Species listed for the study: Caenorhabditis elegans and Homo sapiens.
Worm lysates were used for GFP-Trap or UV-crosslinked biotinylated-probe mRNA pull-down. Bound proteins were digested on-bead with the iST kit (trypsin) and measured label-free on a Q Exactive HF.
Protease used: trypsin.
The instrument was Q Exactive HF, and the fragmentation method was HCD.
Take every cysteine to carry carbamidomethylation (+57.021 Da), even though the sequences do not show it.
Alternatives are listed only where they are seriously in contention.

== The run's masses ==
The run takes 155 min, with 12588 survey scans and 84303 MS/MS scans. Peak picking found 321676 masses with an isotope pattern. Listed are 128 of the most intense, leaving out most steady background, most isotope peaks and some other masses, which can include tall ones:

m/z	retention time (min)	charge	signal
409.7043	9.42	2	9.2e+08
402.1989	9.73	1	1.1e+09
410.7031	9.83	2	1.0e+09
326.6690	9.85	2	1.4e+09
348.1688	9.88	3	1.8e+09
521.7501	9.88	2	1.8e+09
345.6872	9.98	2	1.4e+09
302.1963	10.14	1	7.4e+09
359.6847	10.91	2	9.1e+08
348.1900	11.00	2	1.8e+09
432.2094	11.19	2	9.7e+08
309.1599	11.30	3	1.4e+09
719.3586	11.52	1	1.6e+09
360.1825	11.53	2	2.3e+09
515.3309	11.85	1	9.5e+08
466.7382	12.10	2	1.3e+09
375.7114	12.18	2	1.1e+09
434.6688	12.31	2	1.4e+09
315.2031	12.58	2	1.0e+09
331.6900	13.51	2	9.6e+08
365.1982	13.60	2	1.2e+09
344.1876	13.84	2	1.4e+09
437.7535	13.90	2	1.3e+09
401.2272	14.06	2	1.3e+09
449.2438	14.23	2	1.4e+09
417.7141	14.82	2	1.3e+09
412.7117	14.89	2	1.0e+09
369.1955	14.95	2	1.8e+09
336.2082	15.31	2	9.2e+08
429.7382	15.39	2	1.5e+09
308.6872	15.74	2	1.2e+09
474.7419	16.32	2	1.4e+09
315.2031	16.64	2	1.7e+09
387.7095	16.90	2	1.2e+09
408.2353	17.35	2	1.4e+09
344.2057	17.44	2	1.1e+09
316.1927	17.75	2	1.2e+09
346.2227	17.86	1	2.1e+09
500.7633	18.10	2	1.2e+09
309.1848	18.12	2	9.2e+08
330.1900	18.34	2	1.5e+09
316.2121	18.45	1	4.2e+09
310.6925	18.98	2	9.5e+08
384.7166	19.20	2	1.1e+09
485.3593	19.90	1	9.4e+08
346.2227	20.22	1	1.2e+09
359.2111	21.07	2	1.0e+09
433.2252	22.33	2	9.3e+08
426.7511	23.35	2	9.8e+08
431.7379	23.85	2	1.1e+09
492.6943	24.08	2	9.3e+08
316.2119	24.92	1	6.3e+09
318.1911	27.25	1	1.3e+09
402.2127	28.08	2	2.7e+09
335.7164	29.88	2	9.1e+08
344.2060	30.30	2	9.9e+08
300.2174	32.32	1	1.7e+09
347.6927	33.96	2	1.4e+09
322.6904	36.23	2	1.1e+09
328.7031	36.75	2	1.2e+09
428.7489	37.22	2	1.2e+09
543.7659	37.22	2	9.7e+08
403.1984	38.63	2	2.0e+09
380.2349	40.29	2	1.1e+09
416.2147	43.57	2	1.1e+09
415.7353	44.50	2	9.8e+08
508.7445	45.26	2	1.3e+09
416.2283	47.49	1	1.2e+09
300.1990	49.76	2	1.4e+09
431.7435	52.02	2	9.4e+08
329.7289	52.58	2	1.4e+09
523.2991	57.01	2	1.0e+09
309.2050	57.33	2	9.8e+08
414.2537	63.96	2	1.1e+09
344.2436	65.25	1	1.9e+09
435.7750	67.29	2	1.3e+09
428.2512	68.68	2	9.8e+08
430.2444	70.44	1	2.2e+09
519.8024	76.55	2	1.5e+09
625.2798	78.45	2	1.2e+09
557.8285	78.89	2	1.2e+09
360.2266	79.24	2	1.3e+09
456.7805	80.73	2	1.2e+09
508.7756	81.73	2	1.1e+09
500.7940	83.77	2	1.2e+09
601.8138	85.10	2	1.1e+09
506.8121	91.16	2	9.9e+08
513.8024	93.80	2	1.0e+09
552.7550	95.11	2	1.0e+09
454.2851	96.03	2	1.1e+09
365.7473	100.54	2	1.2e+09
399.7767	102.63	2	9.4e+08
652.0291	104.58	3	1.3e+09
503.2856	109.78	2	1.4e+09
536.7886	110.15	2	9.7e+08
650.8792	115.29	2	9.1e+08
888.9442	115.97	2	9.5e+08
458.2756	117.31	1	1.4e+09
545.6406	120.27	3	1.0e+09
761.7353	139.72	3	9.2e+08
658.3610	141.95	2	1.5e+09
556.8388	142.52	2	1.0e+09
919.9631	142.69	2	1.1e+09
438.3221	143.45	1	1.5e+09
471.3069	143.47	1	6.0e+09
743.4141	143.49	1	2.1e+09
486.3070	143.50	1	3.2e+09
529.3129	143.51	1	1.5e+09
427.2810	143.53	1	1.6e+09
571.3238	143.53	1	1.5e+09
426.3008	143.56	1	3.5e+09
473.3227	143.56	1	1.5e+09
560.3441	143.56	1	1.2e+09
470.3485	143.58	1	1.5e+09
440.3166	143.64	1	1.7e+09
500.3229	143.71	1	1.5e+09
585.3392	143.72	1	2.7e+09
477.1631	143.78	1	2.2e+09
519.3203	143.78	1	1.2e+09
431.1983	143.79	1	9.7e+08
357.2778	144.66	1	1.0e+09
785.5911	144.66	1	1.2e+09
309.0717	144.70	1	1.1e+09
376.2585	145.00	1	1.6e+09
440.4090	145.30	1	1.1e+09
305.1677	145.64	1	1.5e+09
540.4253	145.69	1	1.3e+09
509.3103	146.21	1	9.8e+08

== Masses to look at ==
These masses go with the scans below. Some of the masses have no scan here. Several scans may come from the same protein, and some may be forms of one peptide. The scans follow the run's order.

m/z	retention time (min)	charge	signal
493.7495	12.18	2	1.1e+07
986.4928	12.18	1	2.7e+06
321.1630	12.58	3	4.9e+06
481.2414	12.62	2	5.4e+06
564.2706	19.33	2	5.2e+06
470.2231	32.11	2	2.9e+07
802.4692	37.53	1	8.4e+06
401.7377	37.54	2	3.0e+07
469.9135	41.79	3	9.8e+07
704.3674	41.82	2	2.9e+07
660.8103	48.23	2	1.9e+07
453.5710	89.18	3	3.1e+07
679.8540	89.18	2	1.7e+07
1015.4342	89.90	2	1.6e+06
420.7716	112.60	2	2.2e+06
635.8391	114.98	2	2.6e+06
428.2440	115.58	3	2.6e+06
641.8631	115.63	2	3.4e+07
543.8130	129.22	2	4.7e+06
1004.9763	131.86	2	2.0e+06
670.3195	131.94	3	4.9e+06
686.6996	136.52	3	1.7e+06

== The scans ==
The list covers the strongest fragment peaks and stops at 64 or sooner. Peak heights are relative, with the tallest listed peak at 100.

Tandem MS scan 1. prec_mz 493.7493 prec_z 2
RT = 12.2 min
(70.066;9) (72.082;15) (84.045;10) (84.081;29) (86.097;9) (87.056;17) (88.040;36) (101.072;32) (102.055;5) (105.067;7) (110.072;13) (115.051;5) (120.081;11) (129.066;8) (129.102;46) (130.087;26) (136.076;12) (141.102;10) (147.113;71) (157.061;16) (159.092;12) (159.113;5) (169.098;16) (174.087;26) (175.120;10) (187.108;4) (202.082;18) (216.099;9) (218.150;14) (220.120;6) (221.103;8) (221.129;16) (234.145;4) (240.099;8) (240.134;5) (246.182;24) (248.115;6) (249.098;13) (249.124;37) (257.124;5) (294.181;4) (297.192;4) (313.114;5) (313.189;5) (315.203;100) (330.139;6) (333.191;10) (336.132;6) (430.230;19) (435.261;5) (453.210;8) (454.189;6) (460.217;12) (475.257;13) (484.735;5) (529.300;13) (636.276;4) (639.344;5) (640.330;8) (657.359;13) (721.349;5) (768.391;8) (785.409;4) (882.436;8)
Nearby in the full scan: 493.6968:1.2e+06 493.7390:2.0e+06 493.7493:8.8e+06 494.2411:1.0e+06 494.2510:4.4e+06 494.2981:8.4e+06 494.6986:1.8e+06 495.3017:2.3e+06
Fragment annotation:
70.07,immonium P
72.08,immonium V
84.05,immonium Q-NH3
84.08,immonium K-NH3
87.06,a1
88.04,immonium D
101.07,immonium Q
129.10,y1-H2O
130.09,y1-NH3
141.10,internal PA-CO
147.11,y1
169.10,internal PA
174.09,a2
202.08,b2
216.10,internal SQ
218.15,y2
257.12,internal QQ
297.19,y3-H2O
313.11,b3-NH3
315.20,y3
330.14,b3
430.23,y4
529.30,y5
639.34,y6-H2O
640.33,y6-NH3
657.36,y6
768.39,y7-NH3
785.41,y7
Sequences that fit:
- NSQQVDPAK (99%)
Protein: Altered inheritance of mitochondria protein 36, mitochondrial (C30H6.9, Q9XVR5)

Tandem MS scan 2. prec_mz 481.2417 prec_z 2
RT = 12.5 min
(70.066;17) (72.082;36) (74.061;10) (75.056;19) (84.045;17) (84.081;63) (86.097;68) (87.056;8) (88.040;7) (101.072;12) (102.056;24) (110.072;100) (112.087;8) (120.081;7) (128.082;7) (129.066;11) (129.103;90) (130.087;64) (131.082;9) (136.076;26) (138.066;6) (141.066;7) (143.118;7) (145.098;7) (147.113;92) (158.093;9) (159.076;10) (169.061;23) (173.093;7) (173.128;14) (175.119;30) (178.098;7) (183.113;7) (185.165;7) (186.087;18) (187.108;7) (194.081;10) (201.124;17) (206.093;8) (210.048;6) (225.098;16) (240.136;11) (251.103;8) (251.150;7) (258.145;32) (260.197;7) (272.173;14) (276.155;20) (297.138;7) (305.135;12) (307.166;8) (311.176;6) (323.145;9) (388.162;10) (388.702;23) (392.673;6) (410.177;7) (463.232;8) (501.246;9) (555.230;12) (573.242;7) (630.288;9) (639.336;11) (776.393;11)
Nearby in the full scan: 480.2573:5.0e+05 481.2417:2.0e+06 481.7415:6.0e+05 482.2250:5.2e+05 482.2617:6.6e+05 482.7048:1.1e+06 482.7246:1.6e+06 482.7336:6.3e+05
Fragment annotation:
84.05,immonium E-H2O
84.08,immonium K-NH3
86.10,immonium L/I
101.07,immonium Q
102.06,immonium E
110.07,immonium H
129.10,y1-H2O
130.09,y1-NH3
136.08,immonium Y
147.11,y1
158.09,a2
169.06,b2-NH3
186.09,b2
225.10,internal HS
251.10,internal SY
258.15,y2-H2O
276.16,y2
305.14,b3-H2O
323.15,b3
388.16,internal HSY
388.70,y6 2+
410.18,b4
501.25,internal HSYI
555.23,b5-H2O
573.24,b5
639.34,y5
776.39,y6
Sequences that fit:
- GQHSYIEK (99%)
Protein: Ribosome biogenesis protein BRX1 homolog (K12H4.3, P34524)

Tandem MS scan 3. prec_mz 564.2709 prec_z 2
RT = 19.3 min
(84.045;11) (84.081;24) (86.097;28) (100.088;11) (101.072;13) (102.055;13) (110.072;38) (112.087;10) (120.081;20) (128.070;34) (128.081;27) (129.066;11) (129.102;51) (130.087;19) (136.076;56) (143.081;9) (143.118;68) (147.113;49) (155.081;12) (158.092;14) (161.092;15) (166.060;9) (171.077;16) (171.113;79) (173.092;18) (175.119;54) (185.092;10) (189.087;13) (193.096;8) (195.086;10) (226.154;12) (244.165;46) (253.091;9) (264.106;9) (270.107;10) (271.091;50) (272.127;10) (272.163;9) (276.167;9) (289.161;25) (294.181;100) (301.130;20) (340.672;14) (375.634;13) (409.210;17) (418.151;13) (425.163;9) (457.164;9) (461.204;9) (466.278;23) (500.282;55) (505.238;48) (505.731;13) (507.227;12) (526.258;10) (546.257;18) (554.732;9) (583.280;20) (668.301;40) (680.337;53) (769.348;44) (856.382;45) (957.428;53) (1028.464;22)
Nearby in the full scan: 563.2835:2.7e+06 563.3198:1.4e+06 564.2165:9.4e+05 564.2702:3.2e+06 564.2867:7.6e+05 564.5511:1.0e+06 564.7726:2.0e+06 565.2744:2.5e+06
Fragment annotation:
84.05,immonium E-H2O
102.06,immonium E
112.09,immonium R-NH3
136.08,immonium Y
143.12,a2
158.09,y1-NH3
171.11,b2
175.12,y1
244.17,a3
272.16,b3
289.16,y2
505.24,y4
505.73,y9-H2O 2+
668.30,y5
769.35,y6
856.38,y7
957.43,y8
1028.46,y9
Sequences that fit:
- VATSTYSENR (99%)
Protein: Proteasome activator complex subunit 4 (C14C10.5, Q17971)

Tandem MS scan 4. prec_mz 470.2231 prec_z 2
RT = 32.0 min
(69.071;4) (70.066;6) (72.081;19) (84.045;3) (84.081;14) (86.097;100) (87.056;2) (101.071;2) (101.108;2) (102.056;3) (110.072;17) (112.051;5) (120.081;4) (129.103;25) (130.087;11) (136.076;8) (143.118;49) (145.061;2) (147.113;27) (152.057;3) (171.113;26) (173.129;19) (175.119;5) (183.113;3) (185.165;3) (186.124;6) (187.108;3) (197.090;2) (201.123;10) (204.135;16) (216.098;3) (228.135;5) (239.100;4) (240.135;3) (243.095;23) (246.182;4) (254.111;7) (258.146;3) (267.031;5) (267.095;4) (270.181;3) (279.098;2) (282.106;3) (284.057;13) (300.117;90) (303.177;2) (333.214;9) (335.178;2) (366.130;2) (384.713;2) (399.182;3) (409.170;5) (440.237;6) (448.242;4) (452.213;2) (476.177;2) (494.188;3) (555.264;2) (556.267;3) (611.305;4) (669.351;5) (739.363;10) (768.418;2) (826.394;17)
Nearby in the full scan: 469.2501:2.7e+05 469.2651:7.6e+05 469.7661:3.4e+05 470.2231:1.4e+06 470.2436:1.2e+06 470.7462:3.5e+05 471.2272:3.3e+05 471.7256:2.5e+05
Fragment annotation: -
Sequences that fit: none found
A peptide near this m/z would explain some peaks: ISGAYDSVK (2+), giving y1 147.11, b2 201.12, y2 246.18, b3 258.15, y3 333.21, y4 448.24, y5 611.31, y7 739.36, y8 826.39

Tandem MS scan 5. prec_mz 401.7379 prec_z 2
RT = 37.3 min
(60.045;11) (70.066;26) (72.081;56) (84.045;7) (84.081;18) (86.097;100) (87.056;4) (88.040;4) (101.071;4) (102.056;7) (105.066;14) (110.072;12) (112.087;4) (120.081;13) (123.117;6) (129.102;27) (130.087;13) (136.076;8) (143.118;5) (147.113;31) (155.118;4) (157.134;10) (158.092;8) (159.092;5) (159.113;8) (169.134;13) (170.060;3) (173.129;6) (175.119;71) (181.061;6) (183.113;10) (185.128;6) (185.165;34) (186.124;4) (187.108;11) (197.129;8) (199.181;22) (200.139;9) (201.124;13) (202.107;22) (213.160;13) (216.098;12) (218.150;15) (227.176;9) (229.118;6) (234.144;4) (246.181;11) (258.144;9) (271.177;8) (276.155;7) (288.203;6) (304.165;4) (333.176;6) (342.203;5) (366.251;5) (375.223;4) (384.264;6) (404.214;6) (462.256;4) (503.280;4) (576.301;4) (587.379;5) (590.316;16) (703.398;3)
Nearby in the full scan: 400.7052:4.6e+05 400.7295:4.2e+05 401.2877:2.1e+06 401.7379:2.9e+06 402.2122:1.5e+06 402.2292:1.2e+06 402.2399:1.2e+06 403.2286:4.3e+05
Fragment annotation:
60.05,immonium S
72.08,immonium V
84.08,immonium K-NH3
86.10,immonium L/I
88.04,immonium D
129.10,y1-H2O
130.09,y1-NH3
147.11,y1
185.17,a2
200.14,y2-H2O
201.12,y2-NH3
213.16,b2
218.15,y2
258.14,internal SVA
333.18,y3
404.21,y4
503.28,y5
590.32,y6
703.40,y7
Sequences that fit:
- VLSVADAK (99%)
Protein: SAP domain-containing protein (CELE_Y53G8AR.6, Q9N3G0)

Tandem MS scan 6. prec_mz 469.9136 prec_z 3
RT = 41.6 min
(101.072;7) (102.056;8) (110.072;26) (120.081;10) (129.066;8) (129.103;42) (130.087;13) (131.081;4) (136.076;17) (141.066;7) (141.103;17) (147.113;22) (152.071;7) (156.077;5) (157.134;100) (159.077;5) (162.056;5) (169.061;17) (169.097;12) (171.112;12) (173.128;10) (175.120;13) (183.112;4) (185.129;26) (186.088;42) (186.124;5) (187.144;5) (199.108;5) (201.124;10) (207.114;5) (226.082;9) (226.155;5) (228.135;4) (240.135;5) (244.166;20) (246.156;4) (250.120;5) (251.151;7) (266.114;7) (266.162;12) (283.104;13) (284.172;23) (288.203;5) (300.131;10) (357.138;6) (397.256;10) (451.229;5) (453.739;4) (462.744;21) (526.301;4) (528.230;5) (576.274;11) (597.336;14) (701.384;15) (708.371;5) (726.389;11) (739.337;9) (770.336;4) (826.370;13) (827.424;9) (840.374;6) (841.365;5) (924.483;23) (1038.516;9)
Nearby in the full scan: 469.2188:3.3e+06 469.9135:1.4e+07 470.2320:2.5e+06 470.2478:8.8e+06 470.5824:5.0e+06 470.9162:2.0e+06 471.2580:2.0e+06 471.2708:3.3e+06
Fragment annotation:
101.07,immonium Q
102.06,immonium E
110.07,immonium H
129.10,y1-H2O
130.09,y1-NH3
147.11,y1
157.13,a2
171.11,internal LG
185.13,b2
186.09,internal GQ
199.11,internal PT
251.15,internal IH
266.16,y2-H2O
284.17,y2
300.13,internal GQN
397.26,y3
451.23,internal AEIH
453.74,y8-H2O 2+
462.74,y8 2+
526.30,y4
528.23,internal PTEAE
597.34,y5
708.37,y6-H2O
827.42,y7
924.48,y8
1038.52,y9
Sequences that fit:
- ALGQNPTEAEIHK (99%)
Protein: Myosin-2 essential light chain (mlc-5, Q9XVI9)

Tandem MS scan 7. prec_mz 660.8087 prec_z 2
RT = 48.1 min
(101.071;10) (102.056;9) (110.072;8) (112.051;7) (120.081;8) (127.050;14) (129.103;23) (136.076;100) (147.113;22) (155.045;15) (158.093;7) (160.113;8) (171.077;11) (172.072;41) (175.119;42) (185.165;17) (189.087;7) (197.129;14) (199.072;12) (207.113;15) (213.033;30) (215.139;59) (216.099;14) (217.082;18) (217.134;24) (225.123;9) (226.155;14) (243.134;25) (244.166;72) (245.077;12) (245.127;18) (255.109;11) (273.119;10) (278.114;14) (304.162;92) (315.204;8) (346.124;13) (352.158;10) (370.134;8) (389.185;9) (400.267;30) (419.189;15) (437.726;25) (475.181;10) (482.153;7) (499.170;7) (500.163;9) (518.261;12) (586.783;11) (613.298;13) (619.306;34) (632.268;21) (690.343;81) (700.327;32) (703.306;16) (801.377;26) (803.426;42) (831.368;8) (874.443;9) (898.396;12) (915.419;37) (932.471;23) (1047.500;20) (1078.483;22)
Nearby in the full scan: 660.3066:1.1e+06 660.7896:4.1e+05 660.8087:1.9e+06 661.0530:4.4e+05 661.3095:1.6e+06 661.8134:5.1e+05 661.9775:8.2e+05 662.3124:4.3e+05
Fragment annotation:
102.06,a1
136.08,immonium Y
158.09,y1-NH3
175.12,y1
215.14,a2
225.12,b2-H2O
243.13,b2
613.30,y5
700.33,y6
801.38,y7
898.40,y8-NH3
915.42,y8
1078.48,y9
Sequences that fit:
- ELYNTSSTSYR (99%)
Protein: Proteasome activator complex subunit 4 (C14C10.5, Q17971)
Another precursor seems to contribute: GNTDEIATVDER (2+), giving b2 172.07, b3 273.12, y2 304.16, y3 419.19, y4 518.26, y5 619.31, y6 690.34, y7 803.43, y8 932.47, y9 1047.50

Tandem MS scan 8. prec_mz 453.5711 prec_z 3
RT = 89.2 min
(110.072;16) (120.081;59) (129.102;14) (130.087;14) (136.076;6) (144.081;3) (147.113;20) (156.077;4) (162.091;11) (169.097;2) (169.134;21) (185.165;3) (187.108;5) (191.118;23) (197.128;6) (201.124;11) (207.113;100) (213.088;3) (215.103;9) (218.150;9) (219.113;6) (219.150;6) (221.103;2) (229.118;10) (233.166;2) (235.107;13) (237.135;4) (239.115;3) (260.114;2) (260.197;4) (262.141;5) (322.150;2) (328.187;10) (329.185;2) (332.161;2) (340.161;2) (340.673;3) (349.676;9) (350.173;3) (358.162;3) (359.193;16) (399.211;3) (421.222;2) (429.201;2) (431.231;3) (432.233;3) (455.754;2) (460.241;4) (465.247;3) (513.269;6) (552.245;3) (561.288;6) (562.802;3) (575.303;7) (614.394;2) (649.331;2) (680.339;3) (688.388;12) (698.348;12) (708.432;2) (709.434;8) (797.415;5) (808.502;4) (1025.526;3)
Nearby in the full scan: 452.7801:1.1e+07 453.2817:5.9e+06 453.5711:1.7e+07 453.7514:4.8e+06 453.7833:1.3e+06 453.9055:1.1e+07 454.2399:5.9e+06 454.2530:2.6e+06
Fragment annotation:
110.07,immonium H
120.08,immonium F
129.10,y1-H2O
130.09,y1-NH3
147.11,y1
187.11,internal VD-CO
201.12,internal DL-CO
207.11,a2
213.09,internal PD
215.10,internal VD
221.10,internal HT-H2O
229.12,internal DL
235.11,b2
237.14,internal VH
239.12,internal HT
262.14,y2
322.15,internal HTT-H2O
328.19,internal VDL
340.16,internal HTT
340.67,y6-H2O 2+
349.68,y6 2+
359.19,y3
399.21,y7 2+
455.75,y8 2+
460.24,y4
465.25,internal DLVH
513.27,y9 2+
561.29,y5
562.80,y10 2+
680.34,y6-H2O
698.35,y6
797.42,y7
1025.53,y9
Sequences that fit:
- SFVDLVHTTPDK (99%)
Protein: Altered inheritance of mitochondria protein 36, mitochondrial (C30H6.9, Q9XVR5)

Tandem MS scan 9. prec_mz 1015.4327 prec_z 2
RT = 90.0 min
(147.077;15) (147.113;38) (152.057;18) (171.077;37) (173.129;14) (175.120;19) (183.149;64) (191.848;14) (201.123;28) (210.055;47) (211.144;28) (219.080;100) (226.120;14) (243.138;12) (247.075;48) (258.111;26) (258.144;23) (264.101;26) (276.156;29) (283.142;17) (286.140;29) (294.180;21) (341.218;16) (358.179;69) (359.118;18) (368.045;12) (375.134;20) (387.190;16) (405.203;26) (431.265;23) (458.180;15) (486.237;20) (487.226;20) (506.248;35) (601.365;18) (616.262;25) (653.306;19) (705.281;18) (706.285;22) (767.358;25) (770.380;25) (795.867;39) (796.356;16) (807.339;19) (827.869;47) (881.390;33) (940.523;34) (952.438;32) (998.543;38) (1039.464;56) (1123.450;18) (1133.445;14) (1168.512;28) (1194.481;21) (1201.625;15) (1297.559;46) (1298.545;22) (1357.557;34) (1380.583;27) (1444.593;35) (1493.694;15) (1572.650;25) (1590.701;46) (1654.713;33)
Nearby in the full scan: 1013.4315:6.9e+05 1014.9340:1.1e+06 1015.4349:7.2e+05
Fragment annotation:
147.11,y1
219.08,a2
247.08,b2
258.14,y2-H2O
276.16,y2
358.18,internal PLM(+15.99)
375.13,b3
387.19,y3-H2O
405.20,y3
486.24,internal QPLM(+15.99)
487.23,internal PLM(+15.99)E
506.25,y4
616.26,internal PLM(+15.99)EE
767.36,y6
795.87,y14-CH4SO 2+
827.87,y14 2+
952.44,y8
1039.46,y9
1168.51,y10
1297.56,y11
1444.59,y12
Sequences that fit:
- DMQPLM(+15.99)EESANNFTEEK with an M+1 precursor (99%)
Protein: Protein NDRG3 (ndrr-1, Q9U283)

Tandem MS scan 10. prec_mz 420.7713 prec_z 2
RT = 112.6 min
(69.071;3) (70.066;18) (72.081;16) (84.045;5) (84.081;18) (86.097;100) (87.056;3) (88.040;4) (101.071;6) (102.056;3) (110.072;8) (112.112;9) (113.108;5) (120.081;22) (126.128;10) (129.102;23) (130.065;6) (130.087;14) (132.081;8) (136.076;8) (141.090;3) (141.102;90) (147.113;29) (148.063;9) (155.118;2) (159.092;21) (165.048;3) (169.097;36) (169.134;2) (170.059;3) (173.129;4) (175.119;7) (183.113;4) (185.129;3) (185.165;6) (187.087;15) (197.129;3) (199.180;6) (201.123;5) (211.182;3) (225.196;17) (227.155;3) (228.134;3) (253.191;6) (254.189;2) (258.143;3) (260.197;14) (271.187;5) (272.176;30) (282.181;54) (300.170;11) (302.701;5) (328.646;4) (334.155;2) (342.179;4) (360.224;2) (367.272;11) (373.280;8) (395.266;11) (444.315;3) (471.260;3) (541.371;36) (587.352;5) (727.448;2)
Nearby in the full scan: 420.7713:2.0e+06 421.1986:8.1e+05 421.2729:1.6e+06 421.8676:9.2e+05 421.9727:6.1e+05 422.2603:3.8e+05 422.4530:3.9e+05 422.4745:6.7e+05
Fragment annotation:
70.07,immonium P
84.08,immonium K-NH3
86.10,immonium L/I
129.10,y1-H2O
130.09,y1-NH3
147.11,y1
159.09,immonium W
260.20,y2
271.19,y5 2+
272.18,a2
282.18,internal PAL
300.17,b2
373.28,y3
395.27,internal PALI
444.32,y4
541.37,y5
727.45,y6
Sequences that fit:
- IWPALIK (95%)
Protein: Proteasome activator complex subunit 4 (C14C10.5, Q17971)

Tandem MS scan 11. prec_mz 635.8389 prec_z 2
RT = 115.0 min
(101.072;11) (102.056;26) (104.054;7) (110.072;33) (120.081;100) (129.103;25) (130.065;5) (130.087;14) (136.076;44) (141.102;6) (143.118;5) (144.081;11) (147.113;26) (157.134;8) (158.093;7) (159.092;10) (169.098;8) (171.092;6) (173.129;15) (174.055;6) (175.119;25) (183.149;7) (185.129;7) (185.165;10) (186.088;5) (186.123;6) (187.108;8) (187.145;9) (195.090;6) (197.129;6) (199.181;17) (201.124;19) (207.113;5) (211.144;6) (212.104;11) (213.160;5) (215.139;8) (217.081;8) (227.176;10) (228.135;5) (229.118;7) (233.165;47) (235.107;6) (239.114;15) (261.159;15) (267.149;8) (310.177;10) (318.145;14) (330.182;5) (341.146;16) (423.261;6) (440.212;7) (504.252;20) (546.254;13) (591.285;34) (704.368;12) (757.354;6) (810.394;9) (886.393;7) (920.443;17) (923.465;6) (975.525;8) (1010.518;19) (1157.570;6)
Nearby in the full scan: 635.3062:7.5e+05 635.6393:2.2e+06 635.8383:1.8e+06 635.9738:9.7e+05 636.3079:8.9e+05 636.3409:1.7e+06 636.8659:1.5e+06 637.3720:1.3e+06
Fragment annotation:
120.08,immonium F
129.10,y1-H2O
130.09,y1-NH3
136.08,immonium Y
147.11,y1
233.17,a2
261.16,b2
310.18,y2
330.18,b3-H2O
423.26,y3
810.39,y7
923.47,y8
1010.52,y9
1157.57,y10
Sequences that fit:
- IFSLDNSALYK (99%)
Protein: Bifunctional heparan sulfate N-deacetylase/N-sulfotransferase 1 (hst-1, Q966W3)

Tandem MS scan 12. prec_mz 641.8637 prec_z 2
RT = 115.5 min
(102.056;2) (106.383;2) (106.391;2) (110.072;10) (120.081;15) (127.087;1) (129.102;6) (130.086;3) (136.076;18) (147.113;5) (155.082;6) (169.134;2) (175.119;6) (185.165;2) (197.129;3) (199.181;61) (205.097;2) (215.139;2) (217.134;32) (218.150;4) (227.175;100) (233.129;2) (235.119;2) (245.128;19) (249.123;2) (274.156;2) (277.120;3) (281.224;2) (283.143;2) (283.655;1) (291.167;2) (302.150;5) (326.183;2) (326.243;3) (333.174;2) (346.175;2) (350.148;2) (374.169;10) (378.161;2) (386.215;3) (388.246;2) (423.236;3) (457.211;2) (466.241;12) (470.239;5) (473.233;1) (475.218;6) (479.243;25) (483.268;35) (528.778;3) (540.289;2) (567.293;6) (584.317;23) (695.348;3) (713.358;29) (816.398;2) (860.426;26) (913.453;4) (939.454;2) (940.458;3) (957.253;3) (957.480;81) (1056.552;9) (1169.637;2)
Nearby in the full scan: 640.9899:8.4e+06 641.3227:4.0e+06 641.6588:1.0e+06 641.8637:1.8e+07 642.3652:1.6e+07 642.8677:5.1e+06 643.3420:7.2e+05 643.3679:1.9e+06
Fragment annotation:
102.06,immonium E
120.08,immonium F
169.13,internal VP-CO
175.12,y1
197.13,internal VP
199.18,a2
217.13,internal PF-CO
227.18,b2
245.13,internal PF
249.12,internal FE-CO
277.12,internal FE
283.66,y5-H2O 2+
326.24,b3
374.17,internal PFE
386.22,y3
466.24,y4-NH3
470.24,y8-H2O 2+
475.22,internal PFET
479.24,y8 2+
483.27,y4
528.78,y9 2+
567.29,y5-NH3
584.32,y5
695.35,y6-H2O
713.36,y6
860.43,y7
940.46,y8-NH3
957.48,y8
1056.55,y9
1169.64,y10
Sequences that fit:
- ILVPFETPPNR (99%)
Protein: Transmembrane protein 98 (CELE_K10C3.4, O45665)

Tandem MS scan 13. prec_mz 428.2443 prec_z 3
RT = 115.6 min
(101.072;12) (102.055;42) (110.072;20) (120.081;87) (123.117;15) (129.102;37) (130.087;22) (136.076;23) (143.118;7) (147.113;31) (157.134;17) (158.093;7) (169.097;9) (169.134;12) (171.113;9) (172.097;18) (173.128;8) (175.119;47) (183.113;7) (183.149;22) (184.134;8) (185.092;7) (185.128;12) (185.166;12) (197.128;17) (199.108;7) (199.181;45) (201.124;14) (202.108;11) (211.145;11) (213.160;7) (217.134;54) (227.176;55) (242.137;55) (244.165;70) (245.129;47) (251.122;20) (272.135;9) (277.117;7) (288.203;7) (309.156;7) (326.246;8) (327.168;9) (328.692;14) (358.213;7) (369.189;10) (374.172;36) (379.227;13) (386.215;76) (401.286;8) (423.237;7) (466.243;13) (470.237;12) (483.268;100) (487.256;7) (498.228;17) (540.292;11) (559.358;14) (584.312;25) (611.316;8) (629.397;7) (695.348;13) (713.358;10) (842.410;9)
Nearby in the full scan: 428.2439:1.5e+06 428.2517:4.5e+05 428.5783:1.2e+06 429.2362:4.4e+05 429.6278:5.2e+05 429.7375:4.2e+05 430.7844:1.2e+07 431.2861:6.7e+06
Same neutral mass as scan 12, at another charge and at about the same time. The peaks in common include scan 12's b2, b3, y1, y3, y4, y5 and y6.
Fragment annotation:
102.06,immonium E
120.08,immonium F
158.09,y1-NH3
169.13,internal VP-CO
171.11,internal TP-CO
175.12,y1
185.17,internal LV-CO
197.13,internal VP
199.11,internal TP
199.18,a2
213.16,internal LV
217.13,internal PF-CO
227.18,b2
242.14,y4 2+
245.13,internal PF
272.14,y2-NH3
277.12,internal FE
309.16,internal PPN
326.25,b3
369.19,y3-NH3
374.17,internal PFE
386.22,y3
466.24,y4-NH3
470.24,y8-H2O 2+
483.27,y4
584.31,y5
695.35,y6-H2O
713.36,y6
842.41,y7-H2O
Sequences that fit:
- ILVPFETPPNR (99%)
Protein: Transmembrane protein 98 (CELE_K10C3.4, O45665)

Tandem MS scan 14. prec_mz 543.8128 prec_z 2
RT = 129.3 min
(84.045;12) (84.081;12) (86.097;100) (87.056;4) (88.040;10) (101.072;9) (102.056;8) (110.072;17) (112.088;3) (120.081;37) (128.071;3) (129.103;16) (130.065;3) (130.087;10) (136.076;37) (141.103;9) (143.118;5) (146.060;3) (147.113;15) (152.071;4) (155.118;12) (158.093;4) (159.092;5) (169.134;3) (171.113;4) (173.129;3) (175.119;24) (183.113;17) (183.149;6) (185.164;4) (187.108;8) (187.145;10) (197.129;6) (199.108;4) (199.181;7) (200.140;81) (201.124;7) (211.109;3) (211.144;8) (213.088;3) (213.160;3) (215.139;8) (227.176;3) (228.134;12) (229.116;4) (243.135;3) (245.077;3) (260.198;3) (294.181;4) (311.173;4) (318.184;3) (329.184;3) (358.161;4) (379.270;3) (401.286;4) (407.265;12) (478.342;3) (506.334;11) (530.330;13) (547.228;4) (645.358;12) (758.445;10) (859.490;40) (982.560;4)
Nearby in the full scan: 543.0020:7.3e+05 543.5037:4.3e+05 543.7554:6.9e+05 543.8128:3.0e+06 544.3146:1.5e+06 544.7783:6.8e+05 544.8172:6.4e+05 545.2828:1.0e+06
Fragment annotation:
84.05,immonium E-H2O
86.10,immonium L/I
87.06,a1
88.04,immonium D
102.06,immonium E
112.09,immonium R-NH3
158.09,y1-NH3
175.12,y1
187.15,internal IT-CO
197.13,internal IT-H2O
199.18,internal LI-CO
200.14,a2
211.11,b2-NH3
215.14,internal IT
227.18,internal LI
228.13,b2
243.14,internal EL
245.08,internal DE
311.17,b3-H2O
329.18,b3
358.16,internal LDE
401.29,y3
530.33,y4
645.36,y5
758.45,y6
859.49,y7
Sequences that fit:
- NITLDELIR (99%)
Protein: Serine/threonine-protein kinase cst-1 (cst-1, Q9NB31)

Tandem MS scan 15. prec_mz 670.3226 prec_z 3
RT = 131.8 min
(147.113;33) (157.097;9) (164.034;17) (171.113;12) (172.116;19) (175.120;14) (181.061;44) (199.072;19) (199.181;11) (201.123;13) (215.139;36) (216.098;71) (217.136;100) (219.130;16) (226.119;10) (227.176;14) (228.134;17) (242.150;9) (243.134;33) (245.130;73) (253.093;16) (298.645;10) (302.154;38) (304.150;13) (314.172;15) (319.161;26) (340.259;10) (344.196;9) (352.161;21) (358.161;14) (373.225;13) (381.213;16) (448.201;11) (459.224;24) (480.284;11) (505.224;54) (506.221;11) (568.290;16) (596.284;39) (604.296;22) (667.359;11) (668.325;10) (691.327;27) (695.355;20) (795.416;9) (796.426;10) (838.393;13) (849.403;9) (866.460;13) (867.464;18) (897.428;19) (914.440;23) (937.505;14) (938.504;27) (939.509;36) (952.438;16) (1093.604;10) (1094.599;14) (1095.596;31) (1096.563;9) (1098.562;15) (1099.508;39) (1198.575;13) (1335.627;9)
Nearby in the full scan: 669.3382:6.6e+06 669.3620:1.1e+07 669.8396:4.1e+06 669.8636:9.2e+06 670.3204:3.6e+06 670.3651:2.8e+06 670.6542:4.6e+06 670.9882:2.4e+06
Fragment annotation:
147.11,y1
199.07,b2-NH3
216.10,b2
319.16,y3
344.20,internal PFV
352.16,internal VDH
448.20,y4
459.22,internal PFVD
505.22,y5
596.28,internal PFVDH
604.30,y6
668.33,y12 2+
691.33,y7
695.36,internal PFVDHV
838.39,y8
897.43,y16 2+
952.44,y9
1099.51,y10
1198.58,y11
1335.63,y12
Sequences that fit:
- SQPFVDHVFNFSVGEGDK (99%)
Protein: Ribosome biogenesis protein BRX1 homolog (K12H4.3, P34524)

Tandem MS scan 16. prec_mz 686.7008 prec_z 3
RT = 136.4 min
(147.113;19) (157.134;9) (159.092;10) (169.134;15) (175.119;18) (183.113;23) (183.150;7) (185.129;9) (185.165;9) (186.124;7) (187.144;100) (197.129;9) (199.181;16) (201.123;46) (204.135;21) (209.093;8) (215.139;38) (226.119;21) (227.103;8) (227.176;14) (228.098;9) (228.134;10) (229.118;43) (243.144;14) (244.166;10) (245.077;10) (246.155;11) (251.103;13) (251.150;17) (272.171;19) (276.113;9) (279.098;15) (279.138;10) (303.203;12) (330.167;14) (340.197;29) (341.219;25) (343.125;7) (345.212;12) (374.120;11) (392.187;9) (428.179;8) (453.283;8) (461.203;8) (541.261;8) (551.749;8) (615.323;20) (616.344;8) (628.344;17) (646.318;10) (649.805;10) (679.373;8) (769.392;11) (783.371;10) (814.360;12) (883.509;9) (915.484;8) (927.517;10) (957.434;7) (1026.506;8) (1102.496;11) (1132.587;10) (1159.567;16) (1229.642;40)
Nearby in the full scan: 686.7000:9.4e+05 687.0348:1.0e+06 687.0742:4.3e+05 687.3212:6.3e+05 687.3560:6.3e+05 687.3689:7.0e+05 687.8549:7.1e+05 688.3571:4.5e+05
Fragment annotation:
147.11,y1
186.12,y2-H2O
201.12,a2
204.14,y2
229.12,b2
303.20,y3
340.20,internal NKP
453.28,internal LNKP
615.32,y11 2+
679.37,y12 2+
915.48,y17 2+
1132.59,y10
1229.64,y11
Sequences that fit:
- LDSSALNKPPEEVFDIVGK (90%)
Protein: Serine/threonine-protein kinase cst-1 (cst-1, Q9NB31)

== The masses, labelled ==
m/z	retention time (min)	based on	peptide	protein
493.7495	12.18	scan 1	NSQQVDPAK	C30H6.9
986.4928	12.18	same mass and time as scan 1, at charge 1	NSQQVDPAK	C30H6.9
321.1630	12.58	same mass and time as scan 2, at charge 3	GQHSYIEK	K12H4.3
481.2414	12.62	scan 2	GQHSYIEK	K12H4.3
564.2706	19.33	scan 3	VATSTYSENR	C14C10.5
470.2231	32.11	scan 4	unknown	-
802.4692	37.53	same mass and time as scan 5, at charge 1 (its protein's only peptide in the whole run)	VLSVADAK	SAP domain-containing protein (Q9N3G0) (rests on one peptide)
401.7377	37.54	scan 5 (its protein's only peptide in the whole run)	VLSVADAK	SAP domain-containing protein (Q9N3G0) (rests on one peptide)
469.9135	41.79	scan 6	ALGQNPTEAEIHK	mlc-5
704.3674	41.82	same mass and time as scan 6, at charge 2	ALGQNPTEAEIHK	mlc-5
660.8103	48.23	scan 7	ELYNTSSTSYR	C14C10.5
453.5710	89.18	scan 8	SFVDLVHTTPDK	C30H6.9
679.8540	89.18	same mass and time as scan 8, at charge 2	SFVDLVHTTPDK	C30H6.9
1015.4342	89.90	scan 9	DMQPLM(+15.99)EESANNFTEEK with an M+1 precursor	ndrr-1
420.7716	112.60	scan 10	IWPALIK	C14C10.5
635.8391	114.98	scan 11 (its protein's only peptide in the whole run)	IFSLDNSALYK	hst-1 (rests on one peptide)
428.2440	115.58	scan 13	ILVPFETPPNR	Transmembrane protein 98 (O45665)
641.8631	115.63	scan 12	ILVPFETPPNR	Transmembrane protein 98 (O45665)
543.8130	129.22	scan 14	NITLDELIR	cst-1
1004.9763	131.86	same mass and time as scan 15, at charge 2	SQPFVDHVFNFSVGEGDK	K12H4.3
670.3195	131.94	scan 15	SQPFVDHVFNFSVGEGDK	K12H4.3
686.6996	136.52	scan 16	LDSSALNKPPEEVFDIVGK	cst-1

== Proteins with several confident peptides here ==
- Scans 1 and 8: 2 peptides of Altered inheritance of mitochondria protein 36, mitochondrial (C30H6.9, Q9XVR5). These scans cover residues 22-30 and 124-135 of its 199 residues.
- Scans 2 and 15: 2 peptides of Ribosome biogenesis protein BRX1 homolog (K12H4.3, P34524). These scans cover residues 201-218 and 276-283 of its 352 residues.
- Scans 3, 7 and 10: 3 peptides of Proteasome activator complex subunit 4 (C14C10.5, Q17971). These scans cover residues 960-970, 1025-1034 and 1101-1107 of its 1908 residues.
- Scans 14 and 16: 2 peptides of Serine/threonine-protein kinase cst-1 (cst-1, Q9NB31). These scans cover residues 22-40 and 451-459 of its 497 residues.